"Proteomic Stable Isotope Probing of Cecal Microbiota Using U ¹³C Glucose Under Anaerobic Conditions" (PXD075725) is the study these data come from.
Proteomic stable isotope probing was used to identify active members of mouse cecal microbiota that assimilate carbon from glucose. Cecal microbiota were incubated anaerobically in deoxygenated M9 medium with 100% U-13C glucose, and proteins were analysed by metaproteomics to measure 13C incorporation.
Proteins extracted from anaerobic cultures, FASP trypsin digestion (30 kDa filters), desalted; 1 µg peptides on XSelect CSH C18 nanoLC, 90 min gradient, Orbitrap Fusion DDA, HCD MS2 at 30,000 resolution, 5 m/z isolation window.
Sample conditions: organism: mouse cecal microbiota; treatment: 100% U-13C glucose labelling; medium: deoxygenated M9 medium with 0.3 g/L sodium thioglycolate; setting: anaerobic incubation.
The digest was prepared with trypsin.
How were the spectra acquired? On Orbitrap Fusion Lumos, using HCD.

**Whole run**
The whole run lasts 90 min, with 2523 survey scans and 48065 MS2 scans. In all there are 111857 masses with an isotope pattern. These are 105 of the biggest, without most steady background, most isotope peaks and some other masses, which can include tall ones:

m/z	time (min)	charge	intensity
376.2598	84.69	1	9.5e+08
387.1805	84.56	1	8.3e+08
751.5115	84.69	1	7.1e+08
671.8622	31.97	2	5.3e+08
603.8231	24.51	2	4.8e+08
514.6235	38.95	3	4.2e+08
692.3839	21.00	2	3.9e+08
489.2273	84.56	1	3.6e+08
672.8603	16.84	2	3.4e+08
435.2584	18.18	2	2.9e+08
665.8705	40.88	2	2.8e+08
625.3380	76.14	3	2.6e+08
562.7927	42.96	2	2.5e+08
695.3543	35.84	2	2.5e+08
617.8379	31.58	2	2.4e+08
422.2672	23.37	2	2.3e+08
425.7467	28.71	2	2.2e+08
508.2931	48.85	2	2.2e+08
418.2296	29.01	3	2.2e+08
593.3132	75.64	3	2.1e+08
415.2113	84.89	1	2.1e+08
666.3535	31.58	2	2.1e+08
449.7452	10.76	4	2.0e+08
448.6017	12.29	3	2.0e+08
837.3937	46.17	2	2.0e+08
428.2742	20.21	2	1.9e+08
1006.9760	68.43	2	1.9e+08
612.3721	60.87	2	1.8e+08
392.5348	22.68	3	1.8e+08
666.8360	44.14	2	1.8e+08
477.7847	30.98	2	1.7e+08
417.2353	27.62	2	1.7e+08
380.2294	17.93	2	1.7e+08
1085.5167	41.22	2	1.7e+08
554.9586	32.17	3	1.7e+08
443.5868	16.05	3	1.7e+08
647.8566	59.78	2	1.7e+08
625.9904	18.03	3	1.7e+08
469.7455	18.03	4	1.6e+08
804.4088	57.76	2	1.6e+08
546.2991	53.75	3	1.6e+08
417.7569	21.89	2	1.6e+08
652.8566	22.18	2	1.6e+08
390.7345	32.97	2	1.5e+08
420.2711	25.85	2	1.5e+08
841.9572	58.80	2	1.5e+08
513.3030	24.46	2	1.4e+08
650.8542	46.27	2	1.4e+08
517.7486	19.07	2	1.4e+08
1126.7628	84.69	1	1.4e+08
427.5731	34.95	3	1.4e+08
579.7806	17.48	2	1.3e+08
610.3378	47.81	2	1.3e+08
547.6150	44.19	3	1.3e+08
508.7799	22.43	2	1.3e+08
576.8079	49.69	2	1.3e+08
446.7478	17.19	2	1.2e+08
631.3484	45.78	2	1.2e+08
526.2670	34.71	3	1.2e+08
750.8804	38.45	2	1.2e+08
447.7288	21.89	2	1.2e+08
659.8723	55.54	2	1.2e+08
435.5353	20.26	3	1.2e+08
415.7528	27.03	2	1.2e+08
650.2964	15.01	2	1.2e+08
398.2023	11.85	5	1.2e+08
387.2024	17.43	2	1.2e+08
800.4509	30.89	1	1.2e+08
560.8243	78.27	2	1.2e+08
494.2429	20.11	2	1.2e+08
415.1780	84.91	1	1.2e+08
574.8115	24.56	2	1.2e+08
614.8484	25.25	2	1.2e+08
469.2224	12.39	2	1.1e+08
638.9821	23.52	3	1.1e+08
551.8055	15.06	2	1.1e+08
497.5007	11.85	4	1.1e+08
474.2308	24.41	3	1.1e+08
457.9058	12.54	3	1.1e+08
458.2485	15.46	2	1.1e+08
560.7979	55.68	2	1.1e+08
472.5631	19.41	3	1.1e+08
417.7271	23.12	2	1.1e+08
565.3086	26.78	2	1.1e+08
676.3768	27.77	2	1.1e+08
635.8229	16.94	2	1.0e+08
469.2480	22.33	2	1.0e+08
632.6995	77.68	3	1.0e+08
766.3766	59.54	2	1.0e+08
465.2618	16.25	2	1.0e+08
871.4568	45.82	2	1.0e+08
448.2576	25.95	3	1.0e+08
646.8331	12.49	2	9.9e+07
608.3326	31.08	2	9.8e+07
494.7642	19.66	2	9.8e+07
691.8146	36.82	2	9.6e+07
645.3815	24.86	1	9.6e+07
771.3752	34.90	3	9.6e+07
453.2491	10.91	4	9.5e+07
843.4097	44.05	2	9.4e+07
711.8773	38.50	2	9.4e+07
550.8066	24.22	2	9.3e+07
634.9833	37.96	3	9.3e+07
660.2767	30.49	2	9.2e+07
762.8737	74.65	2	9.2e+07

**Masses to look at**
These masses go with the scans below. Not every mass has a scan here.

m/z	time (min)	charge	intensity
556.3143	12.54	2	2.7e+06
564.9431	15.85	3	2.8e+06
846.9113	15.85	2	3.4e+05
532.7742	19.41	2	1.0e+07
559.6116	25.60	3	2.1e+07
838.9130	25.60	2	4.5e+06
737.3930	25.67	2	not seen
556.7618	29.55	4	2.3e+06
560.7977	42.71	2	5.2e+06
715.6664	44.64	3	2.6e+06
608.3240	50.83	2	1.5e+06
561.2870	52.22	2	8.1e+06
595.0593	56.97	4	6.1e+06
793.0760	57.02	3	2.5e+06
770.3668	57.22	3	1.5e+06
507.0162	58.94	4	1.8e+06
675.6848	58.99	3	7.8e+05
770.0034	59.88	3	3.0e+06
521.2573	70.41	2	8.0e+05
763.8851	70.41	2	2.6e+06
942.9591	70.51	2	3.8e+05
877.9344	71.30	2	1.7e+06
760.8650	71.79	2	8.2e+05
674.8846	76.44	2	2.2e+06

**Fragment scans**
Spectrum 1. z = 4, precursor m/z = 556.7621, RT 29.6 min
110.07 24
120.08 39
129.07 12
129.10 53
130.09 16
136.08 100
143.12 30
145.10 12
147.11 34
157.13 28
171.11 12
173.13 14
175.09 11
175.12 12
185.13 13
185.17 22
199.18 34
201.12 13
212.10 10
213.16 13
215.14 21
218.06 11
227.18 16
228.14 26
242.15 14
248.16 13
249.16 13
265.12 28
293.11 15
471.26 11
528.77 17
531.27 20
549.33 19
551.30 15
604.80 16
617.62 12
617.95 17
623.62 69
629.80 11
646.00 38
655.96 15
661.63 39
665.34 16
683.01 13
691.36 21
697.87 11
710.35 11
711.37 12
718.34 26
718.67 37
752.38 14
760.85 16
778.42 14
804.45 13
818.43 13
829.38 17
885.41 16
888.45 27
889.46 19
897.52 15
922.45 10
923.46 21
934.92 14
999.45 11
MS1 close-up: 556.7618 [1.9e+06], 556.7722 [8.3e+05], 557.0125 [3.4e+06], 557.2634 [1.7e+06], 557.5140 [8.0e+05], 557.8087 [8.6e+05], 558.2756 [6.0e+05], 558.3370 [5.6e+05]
Possible sequences: unassigned

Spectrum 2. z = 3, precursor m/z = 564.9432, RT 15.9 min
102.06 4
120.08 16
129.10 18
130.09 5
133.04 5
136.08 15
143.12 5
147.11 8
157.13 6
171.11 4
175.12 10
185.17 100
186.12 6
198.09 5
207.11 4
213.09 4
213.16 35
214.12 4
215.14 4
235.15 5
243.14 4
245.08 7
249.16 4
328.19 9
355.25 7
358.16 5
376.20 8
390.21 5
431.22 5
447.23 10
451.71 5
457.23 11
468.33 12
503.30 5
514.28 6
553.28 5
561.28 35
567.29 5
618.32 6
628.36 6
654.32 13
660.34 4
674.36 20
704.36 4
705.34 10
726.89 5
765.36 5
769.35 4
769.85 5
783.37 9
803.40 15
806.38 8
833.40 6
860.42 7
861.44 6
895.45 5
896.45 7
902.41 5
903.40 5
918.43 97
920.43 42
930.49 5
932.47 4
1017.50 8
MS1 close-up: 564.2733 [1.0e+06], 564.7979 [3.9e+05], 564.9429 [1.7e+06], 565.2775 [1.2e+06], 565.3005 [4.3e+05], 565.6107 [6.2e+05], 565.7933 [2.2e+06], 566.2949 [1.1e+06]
Possible sequences:
  RVVIC(+57.02)EGNM(+15.99)DNTLR | high, 90%
Interpreted peaks:
  102.06 imm(E)
  133.04 imm(C(cam))
  175.12 y1
  186.12 y3-H2O++
  355.25 b3
  468.33 b4
  503.30 y4
  618.32 y5
  628.36 b5
  765.36 y6

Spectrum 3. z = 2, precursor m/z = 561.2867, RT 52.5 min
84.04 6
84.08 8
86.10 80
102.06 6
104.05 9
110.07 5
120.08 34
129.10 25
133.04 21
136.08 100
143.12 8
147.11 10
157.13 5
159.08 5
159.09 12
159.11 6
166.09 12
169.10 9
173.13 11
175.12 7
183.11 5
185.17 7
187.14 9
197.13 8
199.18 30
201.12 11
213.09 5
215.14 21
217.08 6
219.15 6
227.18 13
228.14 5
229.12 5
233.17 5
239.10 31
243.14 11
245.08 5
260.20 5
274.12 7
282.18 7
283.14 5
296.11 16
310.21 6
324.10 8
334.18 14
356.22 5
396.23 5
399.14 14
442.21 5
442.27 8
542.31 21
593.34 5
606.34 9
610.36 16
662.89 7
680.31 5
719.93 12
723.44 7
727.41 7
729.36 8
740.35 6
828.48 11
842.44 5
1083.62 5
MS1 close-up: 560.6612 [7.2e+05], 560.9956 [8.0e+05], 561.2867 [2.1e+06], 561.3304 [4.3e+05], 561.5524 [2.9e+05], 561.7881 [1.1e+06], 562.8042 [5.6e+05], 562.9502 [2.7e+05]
Possible sequences:
  ITLNPAIC(+57.02)YG | very high, 99%
Interpreted peaks:
  86.10 imm(L/I)
  133.04 imm(C(cam))
  136.08 imm(Y)
  187.14 a2
  197.13 b2-H2O
  215.14 b2
  239.10 y2
  282.18 internal PAI
  283.14 internal NPA
  310.21 b3-H2O
  396.23 internal LNPA
  399.14 y3
  442.21 internal PAIC(+57.02)
  442.27 b4
  593.34 b6-NH3
  610.36 b6
  680.31 y6
  723.44 b7

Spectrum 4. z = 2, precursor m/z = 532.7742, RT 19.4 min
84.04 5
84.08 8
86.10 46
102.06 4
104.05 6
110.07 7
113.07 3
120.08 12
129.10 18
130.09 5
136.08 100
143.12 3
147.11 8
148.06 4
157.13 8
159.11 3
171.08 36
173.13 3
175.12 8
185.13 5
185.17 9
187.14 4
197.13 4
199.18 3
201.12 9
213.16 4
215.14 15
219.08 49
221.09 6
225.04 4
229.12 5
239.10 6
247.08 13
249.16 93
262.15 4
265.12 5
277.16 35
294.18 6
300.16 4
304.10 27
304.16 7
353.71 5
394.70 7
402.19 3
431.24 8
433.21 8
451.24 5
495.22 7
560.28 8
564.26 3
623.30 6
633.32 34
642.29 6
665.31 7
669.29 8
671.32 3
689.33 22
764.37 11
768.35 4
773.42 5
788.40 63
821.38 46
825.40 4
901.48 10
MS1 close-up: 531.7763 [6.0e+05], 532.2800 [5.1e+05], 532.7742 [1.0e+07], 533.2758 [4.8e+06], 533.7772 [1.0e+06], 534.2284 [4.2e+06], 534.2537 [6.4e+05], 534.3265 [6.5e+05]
Possible sequences:
  YLVEEHFK | very high, 99%
Interpreted peaks:
  84.04 imm(E-H2O)
  84.08 imm(K-NH3)
  86.10 imm(L/I)
  102.06 imm(E)
  110.07 imm(H)
  120.08 imm(F)
  129.10 y1-H2O
  130.09 y1-NH3
  136.08 imm(Y)
  147.11 y1
  185.17 internal LV-CO
  201.12 internal VE-CO
  213.16 internal LV
  229.12 internal VE
  249.16 a2
  277.16 b2
  294.18 y2
  394.70 y6++
  431.24 y3
  451.24 y7++
  495.22 internal VEEH
  560.28 y4
  671.32 y5-H2O
  689.33 y5
  788.40 y6
  901.48 y7

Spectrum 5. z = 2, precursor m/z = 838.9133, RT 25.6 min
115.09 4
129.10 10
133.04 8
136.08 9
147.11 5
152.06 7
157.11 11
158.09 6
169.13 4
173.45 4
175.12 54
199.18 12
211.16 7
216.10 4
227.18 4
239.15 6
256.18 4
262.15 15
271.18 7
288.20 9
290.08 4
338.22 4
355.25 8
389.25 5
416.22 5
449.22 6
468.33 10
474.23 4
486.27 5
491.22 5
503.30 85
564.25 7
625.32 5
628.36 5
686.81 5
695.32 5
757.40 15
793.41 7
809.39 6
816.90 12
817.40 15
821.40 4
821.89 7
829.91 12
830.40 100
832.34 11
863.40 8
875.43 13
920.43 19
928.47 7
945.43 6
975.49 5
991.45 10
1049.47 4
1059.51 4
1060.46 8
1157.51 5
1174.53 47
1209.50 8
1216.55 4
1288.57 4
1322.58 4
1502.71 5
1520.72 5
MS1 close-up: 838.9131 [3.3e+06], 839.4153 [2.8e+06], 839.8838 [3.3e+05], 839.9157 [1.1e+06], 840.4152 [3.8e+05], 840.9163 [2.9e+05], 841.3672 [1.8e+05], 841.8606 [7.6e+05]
Relative to scan 2, the neutral mass is about 16.00 Da lighter. Recurring here: that scan's b3, b4, b5, y1 and y4.
Possible sequences:
  RVVIC(+57.02)EGNMDNTLR | very high, 99%
Interpreted peaks:
  133.04 imm(C(cam))
  157.11 y1-H2O
  158.09 y1-NH3
  175.12 y1
  216.10 internal NT
  239.15 b2-NH3
  256.18 b2
  271.18 y2-NH3
  288.20 y2
  290.08 internal C(+57.02)E
  338.22 b3-NH3
  355.25 b3
  389.25 y3
  468.33 b4
  486.27 y4-NH3
  503.30 y4
  628.36 b5
  695.32 b12++
  757.40 b6
  829.91 prec-H2O++
  830.40 prec-NH3++
  863.40 y7
  920.43 y8
  928.47 b8
  1049.47 y9
  1059.51 b9
  1157.51 b10-NH3
  1174.53 b10
  1209.50 y10
  1288.57 b11
  1322.58 y11
  1502.71 b13
  1520.72 y13

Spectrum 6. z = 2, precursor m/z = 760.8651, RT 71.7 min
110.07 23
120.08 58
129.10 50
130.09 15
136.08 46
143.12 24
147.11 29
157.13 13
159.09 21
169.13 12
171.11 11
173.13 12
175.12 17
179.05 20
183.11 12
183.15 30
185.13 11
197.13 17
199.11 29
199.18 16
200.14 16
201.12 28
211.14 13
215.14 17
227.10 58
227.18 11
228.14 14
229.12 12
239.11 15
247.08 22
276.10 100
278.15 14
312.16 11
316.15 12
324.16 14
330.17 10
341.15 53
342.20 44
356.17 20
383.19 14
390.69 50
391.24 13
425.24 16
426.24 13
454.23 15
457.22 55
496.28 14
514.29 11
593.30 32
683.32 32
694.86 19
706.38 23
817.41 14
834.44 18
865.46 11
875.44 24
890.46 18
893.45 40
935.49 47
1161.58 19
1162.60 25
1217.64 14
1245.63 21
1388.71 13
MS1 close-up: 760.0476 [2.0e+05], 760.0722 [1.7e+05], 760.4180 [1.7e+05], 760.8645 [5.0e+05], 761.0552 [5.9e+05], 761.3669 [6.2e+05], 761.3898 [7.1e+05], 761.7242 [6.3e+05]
Possible sequences:
  MDIGDVTRPLFPC(+57.02) | moderate, 65%
Interpreted peaks:
  120.08 imm(F)
  179.05 y1
  247.08 b2
  276.10 y2
  890.46 y7
  1161.58 y10
  1217.64 a11
  1245.63 b11

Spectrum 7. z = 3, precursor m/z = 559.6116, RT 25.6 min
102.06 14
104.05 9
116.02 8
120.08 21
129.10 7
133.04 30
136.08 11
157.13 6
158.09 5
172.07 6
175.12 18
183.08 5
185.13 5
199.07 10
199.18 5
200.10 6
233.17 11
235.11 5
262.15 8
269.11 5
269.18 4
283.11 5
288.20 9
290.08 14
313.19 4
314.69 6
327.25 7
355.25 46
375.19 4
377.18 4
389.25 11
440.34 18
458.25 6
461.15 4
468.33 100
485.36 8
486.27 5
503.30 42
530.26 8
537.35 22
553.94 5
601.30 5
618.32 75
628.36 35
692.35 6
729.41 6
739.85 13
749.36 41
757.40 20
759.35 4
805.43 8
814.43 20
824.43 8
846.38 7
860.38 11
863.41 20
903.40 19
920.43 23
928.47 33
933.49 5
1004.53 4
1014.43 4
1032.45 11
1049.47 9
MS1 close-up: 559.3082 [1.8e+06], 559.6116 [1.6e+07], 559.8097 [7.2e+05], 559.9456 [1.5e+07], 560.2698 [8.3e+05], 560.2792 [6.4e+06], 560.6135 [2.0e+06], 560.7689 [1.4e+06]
Same neutral mass as scan 5, in a different charge state and at about the same time. Shared peaks include that scan's b8, y1, y2, y3, y4, y7, y8 and y9.
Possible sequences:
  RVVIC(+57.02)EGNMDNTLR | very high, 99%
Interpreted peaks:
  102.06 imm(E)
  104.05 imm(M)
  133.04 imm(C(cam))
  158.09 y1-NH3
  172.07 internal GN
  175.12 y1
  288.20 y2
  290.08 internal C(+57.02)E
  314.69 b5++
  327.25 a3
  355.25 b3
  375.19 y6++
  389.25 y3
  440.34 a4
  461.15 internal C(+57.02)EGN
  468.33 b4
  486.27 y4-NH3
  503.30 y4
  530.26 b9++
  553.94 prec-NH3+++
  601.30 y5-NH3
  618.32 y5
  628.36 b5
  729.41 a6
  749.36 y6
  757.40 b6
  814.43 b7
  846.38 y7-NH3
  863.41 y7
  903.40 y8-NH3
  920.43 y8
  928.47 b8
  1032.45 y9-NH3
  1049.47 y9

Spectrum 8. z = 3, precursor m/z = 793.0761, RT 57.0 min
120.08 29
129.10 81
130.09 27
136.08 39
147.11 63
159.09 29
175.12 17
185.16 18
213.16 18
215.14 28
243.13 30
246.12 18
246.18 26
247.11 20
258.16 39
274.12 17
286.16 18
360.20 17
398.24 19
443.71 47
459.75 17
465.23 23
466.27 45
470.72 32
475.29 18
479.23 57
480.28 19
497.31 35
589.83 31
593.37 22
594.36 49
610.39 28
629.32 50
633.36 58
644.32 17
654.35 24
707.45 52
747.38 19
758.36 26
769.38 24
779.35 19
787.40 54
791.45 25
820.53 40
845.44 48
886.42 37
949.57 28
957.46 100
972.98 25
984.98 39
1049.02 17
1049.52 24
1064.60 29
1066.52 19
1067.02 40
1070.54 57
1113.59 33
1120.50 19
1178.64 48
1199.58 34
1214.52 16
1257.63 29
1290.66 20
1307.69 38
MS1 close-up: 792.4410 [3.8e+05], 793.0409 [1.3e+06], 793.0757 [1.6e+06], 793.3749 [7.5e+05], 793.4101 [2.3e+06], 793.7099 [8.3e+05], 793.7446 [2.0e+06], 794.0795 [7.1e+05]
Possible sequences:
  SWDRVNQALENDEIIKGYVK | very high, 99%
Interpreted peaks:
  129.10 y1-H2O
  130.09 y1-NH3
  136.08 imm(Y)
  147.11 y1
  159.09 imm(W)
  215.14 internal LE-CO
  243.13 internal LE
  246.12 a2
  246.18 y2
  274.12 b2
  443.71 b7++
  466.27 y4
  470.72 b8-NH3++
  475.29 y8++
  479.23 b8++
  589.83 y10++
  594.36 y5
  644.32 b5
  654.35 y11++
  707.45 y6
  758.36 b6
  779.35 b13++
  787.40 prec-NH3+++
  820.53 y7
  886.42 b7
  949.57 y8
  957.46 b8
  1064.60 y9
  1066.52 b18++
  1067.02 b18++ iso1
  1070.54 b9
  1178.64 y10
  1199.58 b10
  1290.66 y11-NH3
  1307.69 y11

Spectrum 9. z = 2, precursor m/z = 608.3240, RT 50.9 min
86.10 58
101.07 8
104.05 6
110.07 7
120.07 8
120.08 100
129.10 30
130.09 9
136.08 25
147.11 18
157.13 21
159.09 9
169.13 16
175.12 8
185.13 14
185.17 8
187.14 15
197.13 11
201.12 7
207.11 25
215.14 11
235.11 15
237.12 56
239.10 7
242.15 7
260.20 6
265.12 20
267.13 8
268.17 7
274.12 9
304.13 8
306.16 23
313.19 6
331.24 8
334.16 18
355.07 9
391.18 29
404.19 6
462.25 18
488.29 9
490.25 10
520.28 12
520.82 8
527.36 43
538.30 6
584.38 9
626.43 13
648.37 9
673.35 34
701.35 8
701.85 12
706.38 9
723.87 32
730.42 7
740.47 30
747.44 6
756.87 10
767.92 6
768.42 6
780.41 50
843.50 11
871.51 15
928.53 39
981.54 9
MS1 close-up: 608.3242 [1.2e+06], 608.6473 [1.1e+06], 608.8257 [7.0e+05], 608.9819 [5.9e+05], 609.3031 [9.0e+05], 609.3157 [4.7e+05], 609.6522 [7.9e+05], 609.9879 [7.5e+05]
Possible sequences:
  FSSFVKPGVFT | high, 85%
Interpreted peaks:
  120.07 y1
  120.08 imm(F)
  207.11 a2
  235.11 b2
  267.13 y2
  304.13 b3-H2O
  520.28 y5
  648.37 y6
  730.42 y7-NH3
  747.44 y7
  981.54 y9

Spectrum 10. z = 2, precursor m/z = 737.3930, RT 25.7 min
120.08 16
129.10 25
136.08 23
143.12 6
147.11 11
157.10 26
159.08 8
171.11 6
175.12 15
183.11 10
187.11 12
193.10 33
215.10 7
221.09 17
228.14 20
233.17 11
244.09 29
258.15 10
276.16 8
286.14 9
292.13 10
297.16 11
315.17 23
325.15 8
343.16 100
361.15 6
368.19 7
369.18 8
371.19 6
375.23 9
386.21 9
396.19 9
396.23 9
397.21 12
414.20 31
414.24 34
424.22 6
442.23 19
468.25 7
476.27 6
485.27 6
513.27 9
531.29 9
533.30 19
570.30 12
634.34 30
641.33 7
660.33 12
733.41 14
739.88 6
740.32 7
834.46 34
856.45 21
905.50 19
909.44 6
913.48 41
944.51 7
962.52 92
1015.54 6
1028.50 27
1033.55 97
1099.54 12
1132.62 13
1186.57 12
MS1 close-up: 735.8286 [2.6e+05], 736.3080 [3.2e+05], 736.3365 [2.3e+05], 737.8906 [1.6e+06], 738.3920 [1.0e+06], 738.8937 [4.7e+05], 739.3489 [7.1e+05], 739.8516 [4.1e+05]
Possible sequences: unassigned

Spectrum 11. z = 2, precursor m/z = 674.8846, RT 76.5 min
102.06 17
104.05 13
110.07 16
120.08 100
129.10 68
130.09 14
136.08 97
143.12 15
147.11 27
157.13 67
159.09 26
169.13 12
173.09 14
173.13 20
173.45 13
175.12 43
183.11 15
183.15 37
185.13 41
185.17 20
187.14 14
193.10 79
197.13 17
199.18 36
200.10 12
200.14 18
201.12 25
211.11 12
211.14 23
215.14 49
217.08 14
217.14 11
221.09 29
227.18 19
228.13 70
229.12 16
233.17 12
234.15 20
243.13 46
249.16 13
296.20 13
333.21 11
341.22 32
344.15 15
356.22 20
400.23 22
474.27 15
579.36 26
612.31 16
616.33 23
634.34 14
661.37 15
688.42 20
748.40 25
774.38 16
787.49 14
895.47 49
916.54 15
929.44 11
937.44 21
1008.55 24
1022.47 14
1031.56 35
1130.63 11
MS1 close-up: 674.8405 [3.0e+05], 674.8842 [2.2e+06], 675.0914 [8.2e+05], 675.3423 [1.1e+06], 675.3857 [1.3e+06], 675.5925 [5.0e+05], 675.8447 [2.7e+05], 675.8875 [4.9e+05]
Possible sequences:
  LNLLFSPEFLR | very high, 99%
Interpreted peaks:
  102.06 imm(E)
  120.08 imm(F)
  175.12 y1
  200.14 a2
  211.11 b2-NH3
  228.13 b2
  341.22 b3
  661.37 y5
  748.40 y6
  895.47 y7
  1008.55 y8

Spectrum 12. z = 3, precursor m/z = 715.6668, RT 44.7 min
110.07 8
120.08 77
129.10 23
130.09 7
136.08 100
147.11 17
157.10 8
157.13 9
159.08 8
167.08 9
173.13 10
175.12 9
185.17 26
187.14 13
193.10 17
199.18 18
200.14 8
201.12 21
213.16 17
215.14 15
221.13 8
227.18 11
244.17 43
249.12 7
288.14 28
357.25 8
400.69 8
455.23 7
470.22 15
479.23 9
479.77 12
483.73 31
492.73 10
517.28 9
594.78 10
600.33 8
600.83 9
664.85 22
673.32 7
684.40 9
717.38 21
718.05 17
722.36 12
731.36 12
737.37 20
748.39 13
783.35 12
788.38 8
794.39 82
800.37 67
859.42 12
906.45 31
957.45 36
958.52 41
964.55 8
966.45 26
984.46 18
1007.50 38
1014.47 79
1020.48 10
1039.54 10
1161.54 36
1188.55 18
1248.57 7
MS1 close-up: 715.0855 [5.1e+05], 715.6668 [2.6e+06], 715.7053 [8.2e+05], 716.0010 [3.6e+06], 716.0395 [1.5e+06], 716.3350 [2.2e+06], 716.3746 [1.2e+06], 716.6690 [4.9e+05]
Possible sequences:
  IGTHYNNPSFGYGGYC(+57.02)LPK | very high, 99%
Interpreted peaks:
  110.07 imm(H)
  120.08 imm(F)
  129.10 y1-H2O
  130.09 y1-NH3
  136.08 imm(Y)
  147.11 y1
  159.08 internal GT
  244.17 y2
  357.25 y3
  400.69 b7++
  479.23 y8++
  483.73 b9-H2O++
  492.73 b9++
  517.28 y4
  594.78 b11++
  673.32 y12++
  737.37 y6
  783.35 b7-NH3
  794.39 y7
  800.37 b7
  957.45 y8
  966.45 b9-H2O
  984.46 b9
  1014.47 y9
  1161.54 y10
  1188.55 b11
  1248.57 y11

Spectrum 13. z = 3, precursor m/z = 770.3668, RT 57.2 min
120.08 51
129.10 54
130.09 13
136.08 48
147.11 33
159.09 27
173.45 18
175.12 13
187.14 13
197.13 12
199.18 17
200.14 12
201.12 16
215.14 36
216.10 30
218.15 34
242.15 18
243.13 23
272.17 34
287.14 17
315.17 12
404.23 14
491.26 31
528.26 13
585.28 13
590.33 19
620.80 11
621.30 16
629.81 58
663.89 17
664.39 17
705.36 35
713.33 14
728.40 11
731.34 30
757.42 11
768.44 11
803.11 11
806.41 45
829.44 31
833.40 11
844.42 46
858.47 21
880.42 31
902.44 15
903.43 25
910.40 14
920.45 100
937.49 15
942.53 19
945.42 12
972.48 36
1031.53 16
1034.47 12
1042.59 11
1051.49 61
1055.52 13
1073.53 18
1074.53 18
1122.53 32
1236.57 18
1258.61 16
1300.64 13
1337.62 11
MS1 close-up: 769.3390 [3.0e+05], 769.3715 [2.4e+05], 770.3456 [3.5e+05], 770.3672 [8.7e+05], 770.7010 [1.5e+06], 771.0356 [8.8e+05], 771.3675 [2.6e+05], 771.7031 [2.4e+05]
Possible sequences:
  KADWETLQTNAMNTDVSWAK | very high, 99%
Interpreted peaks:
  129.10 y1-H2O
  130.09 y1-NH3
  147.11 y1
  159.09 imm(W)
  187.14 internal TL-CO
  197.13 internal TL-H2O
  200.14 b2
  201.12 y2-NH3
  215.14 internal TL
  216.10 internal TN
  218.15 y2
  242.15 internal LQ
  287.14 internal TNA
  315.17 b3
  404.23 y3
  491.26 y4
  528.26 b9-H2O++
  585.28 b10-H2O++
  590.33 y5
  620.80 b11-H2O++
  621.30 b11-NH3++
  629.81 b11++
  705.36 y6
  713.33 b6-H2O
  731.34 b6
  806.41 y7
  844.42 b7
  902.44 y8-H2O
  903.43 y8-NH3
  920.45 y8
  972.48 b8
  1034.47 y9-NH3
  1051.49 y9
  1055.52 b9-H2O
  1073.53 b9
  1074.53 b9 iso1
  1122.53 y10
  1236.57 y11
  1258.61 b11
  1337.62 y12

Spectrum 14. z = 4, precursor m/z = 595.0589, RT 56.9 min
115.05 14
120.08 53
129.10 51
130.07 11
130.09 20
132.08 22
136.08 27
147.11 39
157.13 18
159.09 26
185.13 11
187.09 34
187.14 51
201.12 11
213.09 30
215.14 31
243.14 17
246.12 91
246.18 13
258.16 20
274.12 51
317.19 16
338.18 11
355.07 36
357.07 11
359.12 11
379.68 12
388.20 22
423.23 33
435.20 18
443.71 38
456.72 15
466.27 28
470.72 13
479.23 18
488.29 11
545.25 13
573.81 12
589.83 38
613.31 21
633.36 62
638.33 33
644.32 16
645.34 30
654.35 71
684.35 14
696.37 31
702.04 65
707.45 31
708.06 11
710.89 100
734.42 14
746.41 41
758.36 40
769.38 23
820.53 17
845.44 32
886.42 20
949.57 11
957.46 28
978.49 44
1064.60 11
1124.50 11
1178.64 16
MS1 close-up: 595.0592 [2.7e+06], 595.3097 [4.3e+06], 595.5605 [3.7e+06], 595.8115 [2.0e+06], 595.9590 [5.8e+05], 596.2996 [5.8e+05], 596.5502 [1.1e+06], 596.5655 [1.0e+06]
The same neutral mass as scan 8, at another charge and at about the same time. Recurring here: that scan's y4, y6, y7, y8, y9, y10, y10++ and y11++.
Possible sequences:
  SWDRVNQALENDEIIKGYVK | very high, 99%
Interpreted peaks:
  129.10 y1-H2O
  130.09 y1-NH3
  136.08 imm(Y)
  147.11 y1
  157.13 internal AL-CO
  159.09 imm(W)
  185.13 internal AL
  215.14 internal LE-CO
  243.14 internal LE
  246.12 a2
  246.18 y2
  274.12 b2
  359.12 internal END
  379.68 b6++
  435.20 b7-NH3++
  443.71 b7++
  466.27 y4
  470.72 b8-NH3++
  479.23 b8++
  545.25 b4
  589.83 y10++
  644.32 b5
  645.34 y11-H2O++
  654.35 y11++
  702.04 y18+++
  707.45 y6
  710.89 y12++
  746.41 y13++
  758.36 b6
  820.53 y7
  886.42 b7
  949.57 y8
  957.46 b8
  1064.60 y9
  1178.64 y10

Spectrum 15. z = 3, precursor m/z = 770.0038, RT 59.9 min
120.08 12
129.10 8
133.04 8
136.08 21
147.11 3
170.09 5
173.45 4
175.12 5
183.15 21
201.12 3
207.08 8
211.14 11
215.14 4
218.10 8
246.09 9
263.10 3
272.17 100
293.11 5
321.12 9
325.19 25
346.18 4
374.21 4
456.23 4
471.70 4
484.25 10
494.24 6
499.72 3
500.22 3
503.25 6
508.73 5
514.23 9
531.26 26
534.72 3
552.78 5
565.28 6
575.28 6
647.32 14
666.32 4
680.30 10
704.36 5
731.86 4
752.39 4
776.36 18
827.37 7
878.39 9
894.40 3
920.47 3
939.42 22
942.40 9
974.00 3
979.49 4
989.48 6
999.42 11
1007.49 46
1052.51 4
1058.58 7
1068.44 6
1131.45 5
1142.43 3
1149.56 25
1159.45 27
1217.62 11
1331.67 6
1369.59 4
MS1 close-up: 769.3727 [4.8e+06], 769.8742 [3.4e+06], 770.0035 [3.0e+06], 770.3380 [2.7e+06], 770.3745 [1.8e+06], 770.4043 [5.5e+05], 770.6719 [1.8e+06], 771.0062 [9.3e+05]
Possible sequences:
  DAHGLADFDGC(+57.02)PLYEYPDPR | very high, 99%
Interpreted peaks:
  120.08 imm(F)
  133.04 imm(C(cam))
  136.08 imm(Y)
  175.12 y1
  183.15 internal PL-CO
  211.14 internal PL
  263.10 internal DF
  272.17 y2
  293.11 internal YE
  374.21 internal PLY
  471.70 b9++
  484.25 y4
  494.24 b5
  500.22 b10++
  503.25 internal PLYE
  565.28 b6
  575.28 y9++
  647.32 y5
  680.30 b7
  776.36 y6
  827.37 b8
  939.42 y7
  942.40 b9
  999.42 b10
  1052.51 y8
  1131.45 a11
  1149.56 y9
  1159.45 b11
  1369.59 b13

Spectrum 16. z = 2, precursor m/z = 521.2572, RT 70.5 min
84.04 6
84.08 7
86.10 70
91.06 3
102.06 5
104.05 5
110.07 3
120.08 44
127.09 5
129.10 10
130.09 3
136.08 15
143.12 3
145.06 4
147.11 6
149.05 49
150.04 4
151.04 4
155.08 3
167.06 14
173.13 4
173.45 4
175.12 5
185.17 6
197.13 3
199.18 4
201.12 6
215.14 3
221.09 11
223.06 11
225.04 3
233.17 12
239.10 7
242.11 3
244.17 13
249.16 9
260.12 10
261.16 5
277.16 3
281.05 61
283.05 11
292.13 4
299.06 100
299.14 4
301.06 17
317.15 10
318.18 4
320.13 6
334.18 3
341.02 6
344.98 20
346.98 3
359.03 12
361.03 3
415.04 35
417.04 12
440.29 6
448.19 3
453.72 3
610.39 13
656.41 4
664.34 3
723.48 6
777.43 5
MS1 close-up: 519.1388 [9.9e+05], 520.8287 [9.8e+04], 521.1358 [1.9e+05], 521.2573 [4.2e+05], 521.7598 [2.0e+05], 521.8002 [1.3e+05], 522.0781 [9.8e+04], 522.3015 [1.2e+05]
Possible sequences:
  LYGFLMGPSG | moderate, 75%
Interpreted peaks:
  86.10 imm(L/I)
  104.05 imm(M)
  120.08 imm(F)
  136.08 imm(Y)
  145.06 y2-H2O
  242.11 y3-H2O
  249.16 a2
  260.12 y3
  277.16 b2
  299.14 y4-H2O
  317.15 y4
  318.18 internal GFL
  334.18 b3
  448.19 y5

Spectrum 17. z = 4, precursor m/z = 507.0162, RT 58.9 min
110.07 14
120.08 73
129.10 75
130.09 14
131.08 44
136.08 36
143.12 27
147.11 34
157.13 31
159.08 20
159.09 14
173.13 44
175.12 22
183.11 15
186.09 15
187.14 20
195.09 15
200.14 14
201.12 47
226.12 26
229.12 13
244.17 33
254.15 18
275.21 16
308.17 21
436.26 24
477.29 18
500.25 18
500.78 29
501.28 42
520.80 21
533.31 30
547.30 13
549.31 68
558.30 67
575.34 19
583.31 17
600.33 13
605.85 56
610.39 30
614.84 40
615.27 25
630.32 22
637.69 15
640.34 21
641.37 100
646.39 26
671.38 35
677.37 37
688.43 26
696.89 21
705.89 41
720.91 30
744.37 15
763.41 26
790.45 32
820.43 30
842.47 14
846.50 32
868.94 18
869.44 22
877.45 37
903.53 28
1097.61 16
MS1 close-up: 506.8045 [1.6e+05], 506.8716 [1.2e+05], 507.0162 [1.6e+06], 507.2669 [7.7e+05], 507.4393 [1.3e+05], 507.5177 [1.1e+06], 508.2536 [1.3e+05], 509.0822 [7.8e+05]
Possible sequences:
  ISANNDEAIGHLIAEAMKK | very high, 99%
Interpreted peaks:
  110.07 imm(H)
  129.10 y1-H2O
  130.09 y1-NH3
  131.08 internal SA-CO
  147.11 y1
  159.08 internal SA
  173.13 a2
  183.11 b2-H2O
  186.09 internal AN
  195.09 internal GH
  201.12 b2
  244.17 a3
  254.15 b3-H2O
  275.21 y2
  308.17 internal IGH
  477.29 y4
  500.25 b5
  520.80 y9++
  549.31 y10++
  605.85 y11++
  615.27 b6
  641.37 y12++
  677.37 y6
  696.89 y13-H2O++
  705.89 y13++
  763.41 y14++
  790.45 y7
  820.43 y15++
  868.94 y16-NH3++
  869.44 y16-NH3++ iso1
  877.45 y16++
  903.53 y8
  1097.61 y10

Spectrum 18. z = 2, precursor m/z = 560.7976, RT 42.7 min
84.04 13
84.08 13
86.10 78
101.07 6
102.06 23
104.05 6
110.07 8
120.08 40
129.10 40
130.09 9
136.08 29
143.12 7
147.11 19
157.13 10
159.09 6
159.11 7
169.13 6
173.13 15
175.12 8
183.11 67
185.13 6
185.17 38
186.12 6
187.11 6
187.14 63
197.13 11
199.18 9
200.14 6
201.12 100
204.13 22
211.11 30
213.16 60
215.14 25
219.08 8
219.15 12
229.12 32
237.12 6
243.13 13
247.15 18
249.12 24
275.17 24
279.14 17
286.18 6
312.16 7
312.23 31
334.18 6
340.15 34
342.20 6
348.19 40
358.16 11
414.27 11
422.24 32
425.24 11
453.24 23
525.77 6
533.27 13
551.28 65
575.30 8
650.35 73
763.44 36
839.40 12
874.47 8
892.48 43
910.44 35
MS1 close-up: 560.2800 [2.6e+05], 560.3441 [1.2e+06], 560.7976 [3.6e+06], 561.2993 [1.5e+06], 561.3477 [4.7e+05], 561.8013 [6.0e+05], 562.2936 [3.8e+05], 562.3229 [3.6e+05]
Possible sequences:
  EVELVEFAGK | very high, 99%
Interpreted peaks:
  84.04 imm(E-H2O)
  84.08 imm(K-NH3)
  86.10 imm(L/I)
  102.06 a1
  120.08 imm(F)
  129.10 y1-H2O
  130.09 y1-NH3
  147.11 y1
  185.17 internal LV-CO
  186.12 y2-H2O
  187.11 y2-NH3
  201.12 a2
  204.13 y2
  211.11 b2-H2O
  213.16 internal LV
  215.14 internal EL-CO
  229.12 b2
  243.13 internal EL
  275.17 y3
  340.15 b3-H2O
  342.20 internal VEL
  358.16 b3
  422.24 y4
  453.24 b4-H2O
  533.27 y5-H2O
  551.28 y5
  650.35 y6
  763.44 y7
  874.47 y8-H2O
  892.48 y8

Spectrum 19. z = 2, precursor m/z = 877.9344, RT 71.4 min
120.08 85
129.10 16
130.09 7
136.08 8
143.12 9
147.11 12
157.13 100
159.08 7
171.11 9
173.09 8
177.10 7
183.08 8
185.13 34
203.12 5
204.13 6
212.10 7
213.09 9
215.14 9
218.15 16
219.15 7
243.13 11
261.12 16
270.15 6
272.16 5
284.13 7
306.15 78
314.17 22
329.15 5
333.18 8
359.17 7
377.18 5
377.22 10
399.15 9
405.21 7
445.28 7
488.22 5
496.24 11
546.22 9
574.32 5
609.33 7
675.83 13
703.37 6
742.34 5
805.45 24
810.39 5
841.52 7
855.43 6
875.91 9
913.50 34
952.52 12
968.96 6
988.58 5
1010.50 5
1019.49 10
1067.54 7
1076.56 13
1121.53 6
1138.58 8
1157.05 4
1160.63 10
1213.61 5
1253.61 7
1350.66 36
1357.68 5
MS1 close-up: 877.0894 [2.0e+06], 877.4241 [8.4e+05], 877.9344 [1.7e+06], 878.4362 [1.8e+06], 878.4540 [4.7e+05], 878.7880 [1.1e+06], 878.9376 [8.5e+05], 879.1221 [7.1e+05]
Possible sequences:
  TGFVPDADFPVIYGEK | very high, 99%
Interpreted peaks:
  120.08 imm(F)
  129.10 y1-H2O
  130.09 y1-NH3
  136.08 imm(Y)
  147.11 y1
  159.08 b2
  284.13 internal PDA
  306.15 b3
  333.18 y3
  377.22 a4
  399.15 internal PDAD
  405.21 b4
  496.24 y4
  546.22 internal PDADF
  609.33 y5
  675.83 y12++
  805.45 y7
  952.52 y8
  1067.54 y9
  1138.58 y10
  1253.61 y11
  1350.66 y12
Likely co-fragmented peptide: VATGLTADC(+57.02)TQLEIGDFPLKAVEGK, 3+, precursor 878.45. Ions: b2 171.11, y2 204.13, b3 272.16, y8 841.52, y9 988.58, y11 1160.63

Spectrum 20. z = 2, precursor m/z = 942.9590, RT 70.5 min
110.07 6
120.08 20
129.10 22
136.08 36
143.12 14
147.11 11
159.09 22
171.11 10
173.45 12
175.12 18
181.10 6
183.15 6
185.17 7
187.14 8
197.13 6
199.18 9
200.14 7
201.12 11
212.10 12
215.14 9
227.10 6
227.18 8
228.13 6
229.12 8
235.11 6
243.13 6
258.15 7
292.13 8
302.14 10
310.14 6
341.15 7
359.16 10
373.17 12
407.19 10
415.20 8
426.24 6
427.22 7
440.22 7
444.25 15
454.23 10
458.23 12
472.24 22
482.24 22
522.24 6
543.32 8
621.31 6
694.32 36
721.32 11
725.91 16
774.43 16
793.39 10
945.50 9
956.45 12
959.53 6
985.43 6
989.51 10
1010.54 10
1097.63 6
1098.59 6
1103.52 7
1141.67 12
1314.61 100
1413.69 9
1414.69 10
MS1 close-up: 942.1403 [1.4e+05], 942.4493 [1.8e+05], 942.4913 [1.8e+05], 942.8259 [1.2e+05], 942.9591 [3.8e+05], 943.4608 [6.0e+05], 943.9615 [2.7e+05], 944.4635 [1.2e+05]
Possible sequences:
  GISDVVPNFYVPDYGSR | very high, 99%
Interpreted peaks:
  120.08 imm(F)
  136.08 imm(Y)
  143.12 a2
  171.11 b2
  175.12 y1
  197.13 internal VP
  201.12 internal IS
  212.10 internal PN
  258.15 b3
  302.14 internal SDV
  373.17 b4
  444.25 a5
  454.23 b5-H2O
  472.24 b5
  482.24 y4
  522.24 internal PNFY
  621.31 internal PNFYV
  694.32 y6
  793.39 y7
  956.45 y8
  1103.52 y9
  1314.61 y11
  1413.69 y12
  1414.69 y12 iso1

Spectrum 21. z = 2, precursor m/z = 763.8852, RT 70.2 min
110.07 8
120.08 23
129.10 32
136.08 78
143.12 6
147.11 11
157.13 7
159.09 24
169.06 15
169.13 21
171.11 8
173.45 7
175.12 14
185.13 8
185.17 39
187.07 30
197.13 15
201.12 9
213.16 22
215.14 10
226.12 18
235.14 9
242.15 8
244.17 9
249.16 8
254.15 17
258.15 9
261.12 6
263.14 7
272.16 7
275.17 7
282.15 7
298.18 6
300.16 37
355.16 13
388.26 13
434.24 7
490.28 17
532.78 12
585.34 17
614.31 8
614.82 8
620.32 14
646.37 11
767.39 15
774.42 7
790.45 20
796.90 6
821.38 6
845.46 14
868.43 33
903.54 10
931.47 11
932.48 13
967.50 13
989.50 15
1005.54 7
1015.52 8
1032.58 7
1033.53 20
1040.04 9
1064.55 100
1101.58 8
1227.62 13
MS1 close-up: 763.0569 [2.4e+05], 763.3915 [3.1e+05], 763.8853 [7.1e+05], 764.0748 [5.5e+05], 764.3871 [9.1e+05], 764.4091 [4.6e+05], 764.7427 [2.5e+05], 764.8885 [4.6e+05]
Possible sequences:
  EGIYPVTFWTTGR | very high, 99%
Interpreted peaks:
  120.08 imm(F)
  136.08 imm(Y)
  143.12 internal GI-CO
  159.09 imm(W)
  169.06 b2-H2O
  169.13 internal PV-CO
  171.11 internal GI
  175.12 y1
  187.07 b2
  197.13 internal PV
  201.12 internal VT
  261.12 internal YP
  272.16 a3
  282.15 b3-H2O
  298.18 internal PVT
  300.16 b3
  434.24 y4
  532.78 y9++
  614.31 y10++
  614.82 y10++ iso1
  620.32 y5
  767.39 y6
  868.43 y7
  967.50 y8
  1064.55 y9
  1227.62 y10
Likely co-fragmented peptide: VLVDGREYTPQEISAMILQK, 3+, precursor 764.08. Ions: y1 147.11, b2 213.16, y2 275.17, y3 388.26, y7 790.45, y8 903.54, b8 932.48, y9 1032.58, b9 1033.53

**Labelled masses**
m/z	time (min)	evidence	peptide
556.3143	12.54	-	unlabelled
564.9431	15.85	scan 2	RVVIC(+57.02)EGNM(+15.99)DNTLR
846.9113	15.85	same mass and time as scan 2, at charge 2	RVVIC(+57.02)EGNM(+15.99)DNTLR
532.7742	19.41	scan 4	YLVEEHFK
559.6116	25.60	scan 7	RVVIC(+57.02)EGNMDNTLR
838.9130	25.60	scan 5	RVVIC(+57.02)EGNMDNTLR
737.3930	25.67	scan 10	unlabelled
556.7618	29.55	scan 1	unlabelled
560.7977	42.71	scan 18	EVELVEFAGK
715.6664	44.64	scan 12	IGTHYNNPSFGYGGYC(+57.02)LPK
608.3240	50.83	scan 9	FSSFVKPGVFT
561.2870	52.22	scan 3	ITLNPAIC(+57.02)YG
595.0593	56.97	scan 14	SWDRVNQALENDEIIKGYVK
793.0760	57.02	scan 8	SWDRVNQALENDEIIKGYVK
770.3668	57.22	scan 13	KADWETLQTNAMNTDVSWAK
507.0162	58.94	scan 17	ISANNDEAIGHLIAEAMKK
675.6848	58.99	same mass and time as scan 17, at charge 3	ISANNDEAIGHLIAEAMKK
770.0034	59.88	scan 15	DAHGLADFDGC(+57.02)PLYEYPDPR
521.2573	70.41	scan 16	LYGFLMGPSG (uncertain)
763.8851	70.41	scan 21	EGIYPVTFWTTGR
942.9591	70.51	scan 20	GISDVVPNFYVPDYGSR
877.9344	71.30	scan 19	TGFVPDADFPVIYGEK
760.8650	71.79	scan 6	MDIGDVTRPLFPC(+57.02) (uncertain)
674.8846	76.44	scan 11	LNLLFSPEFLR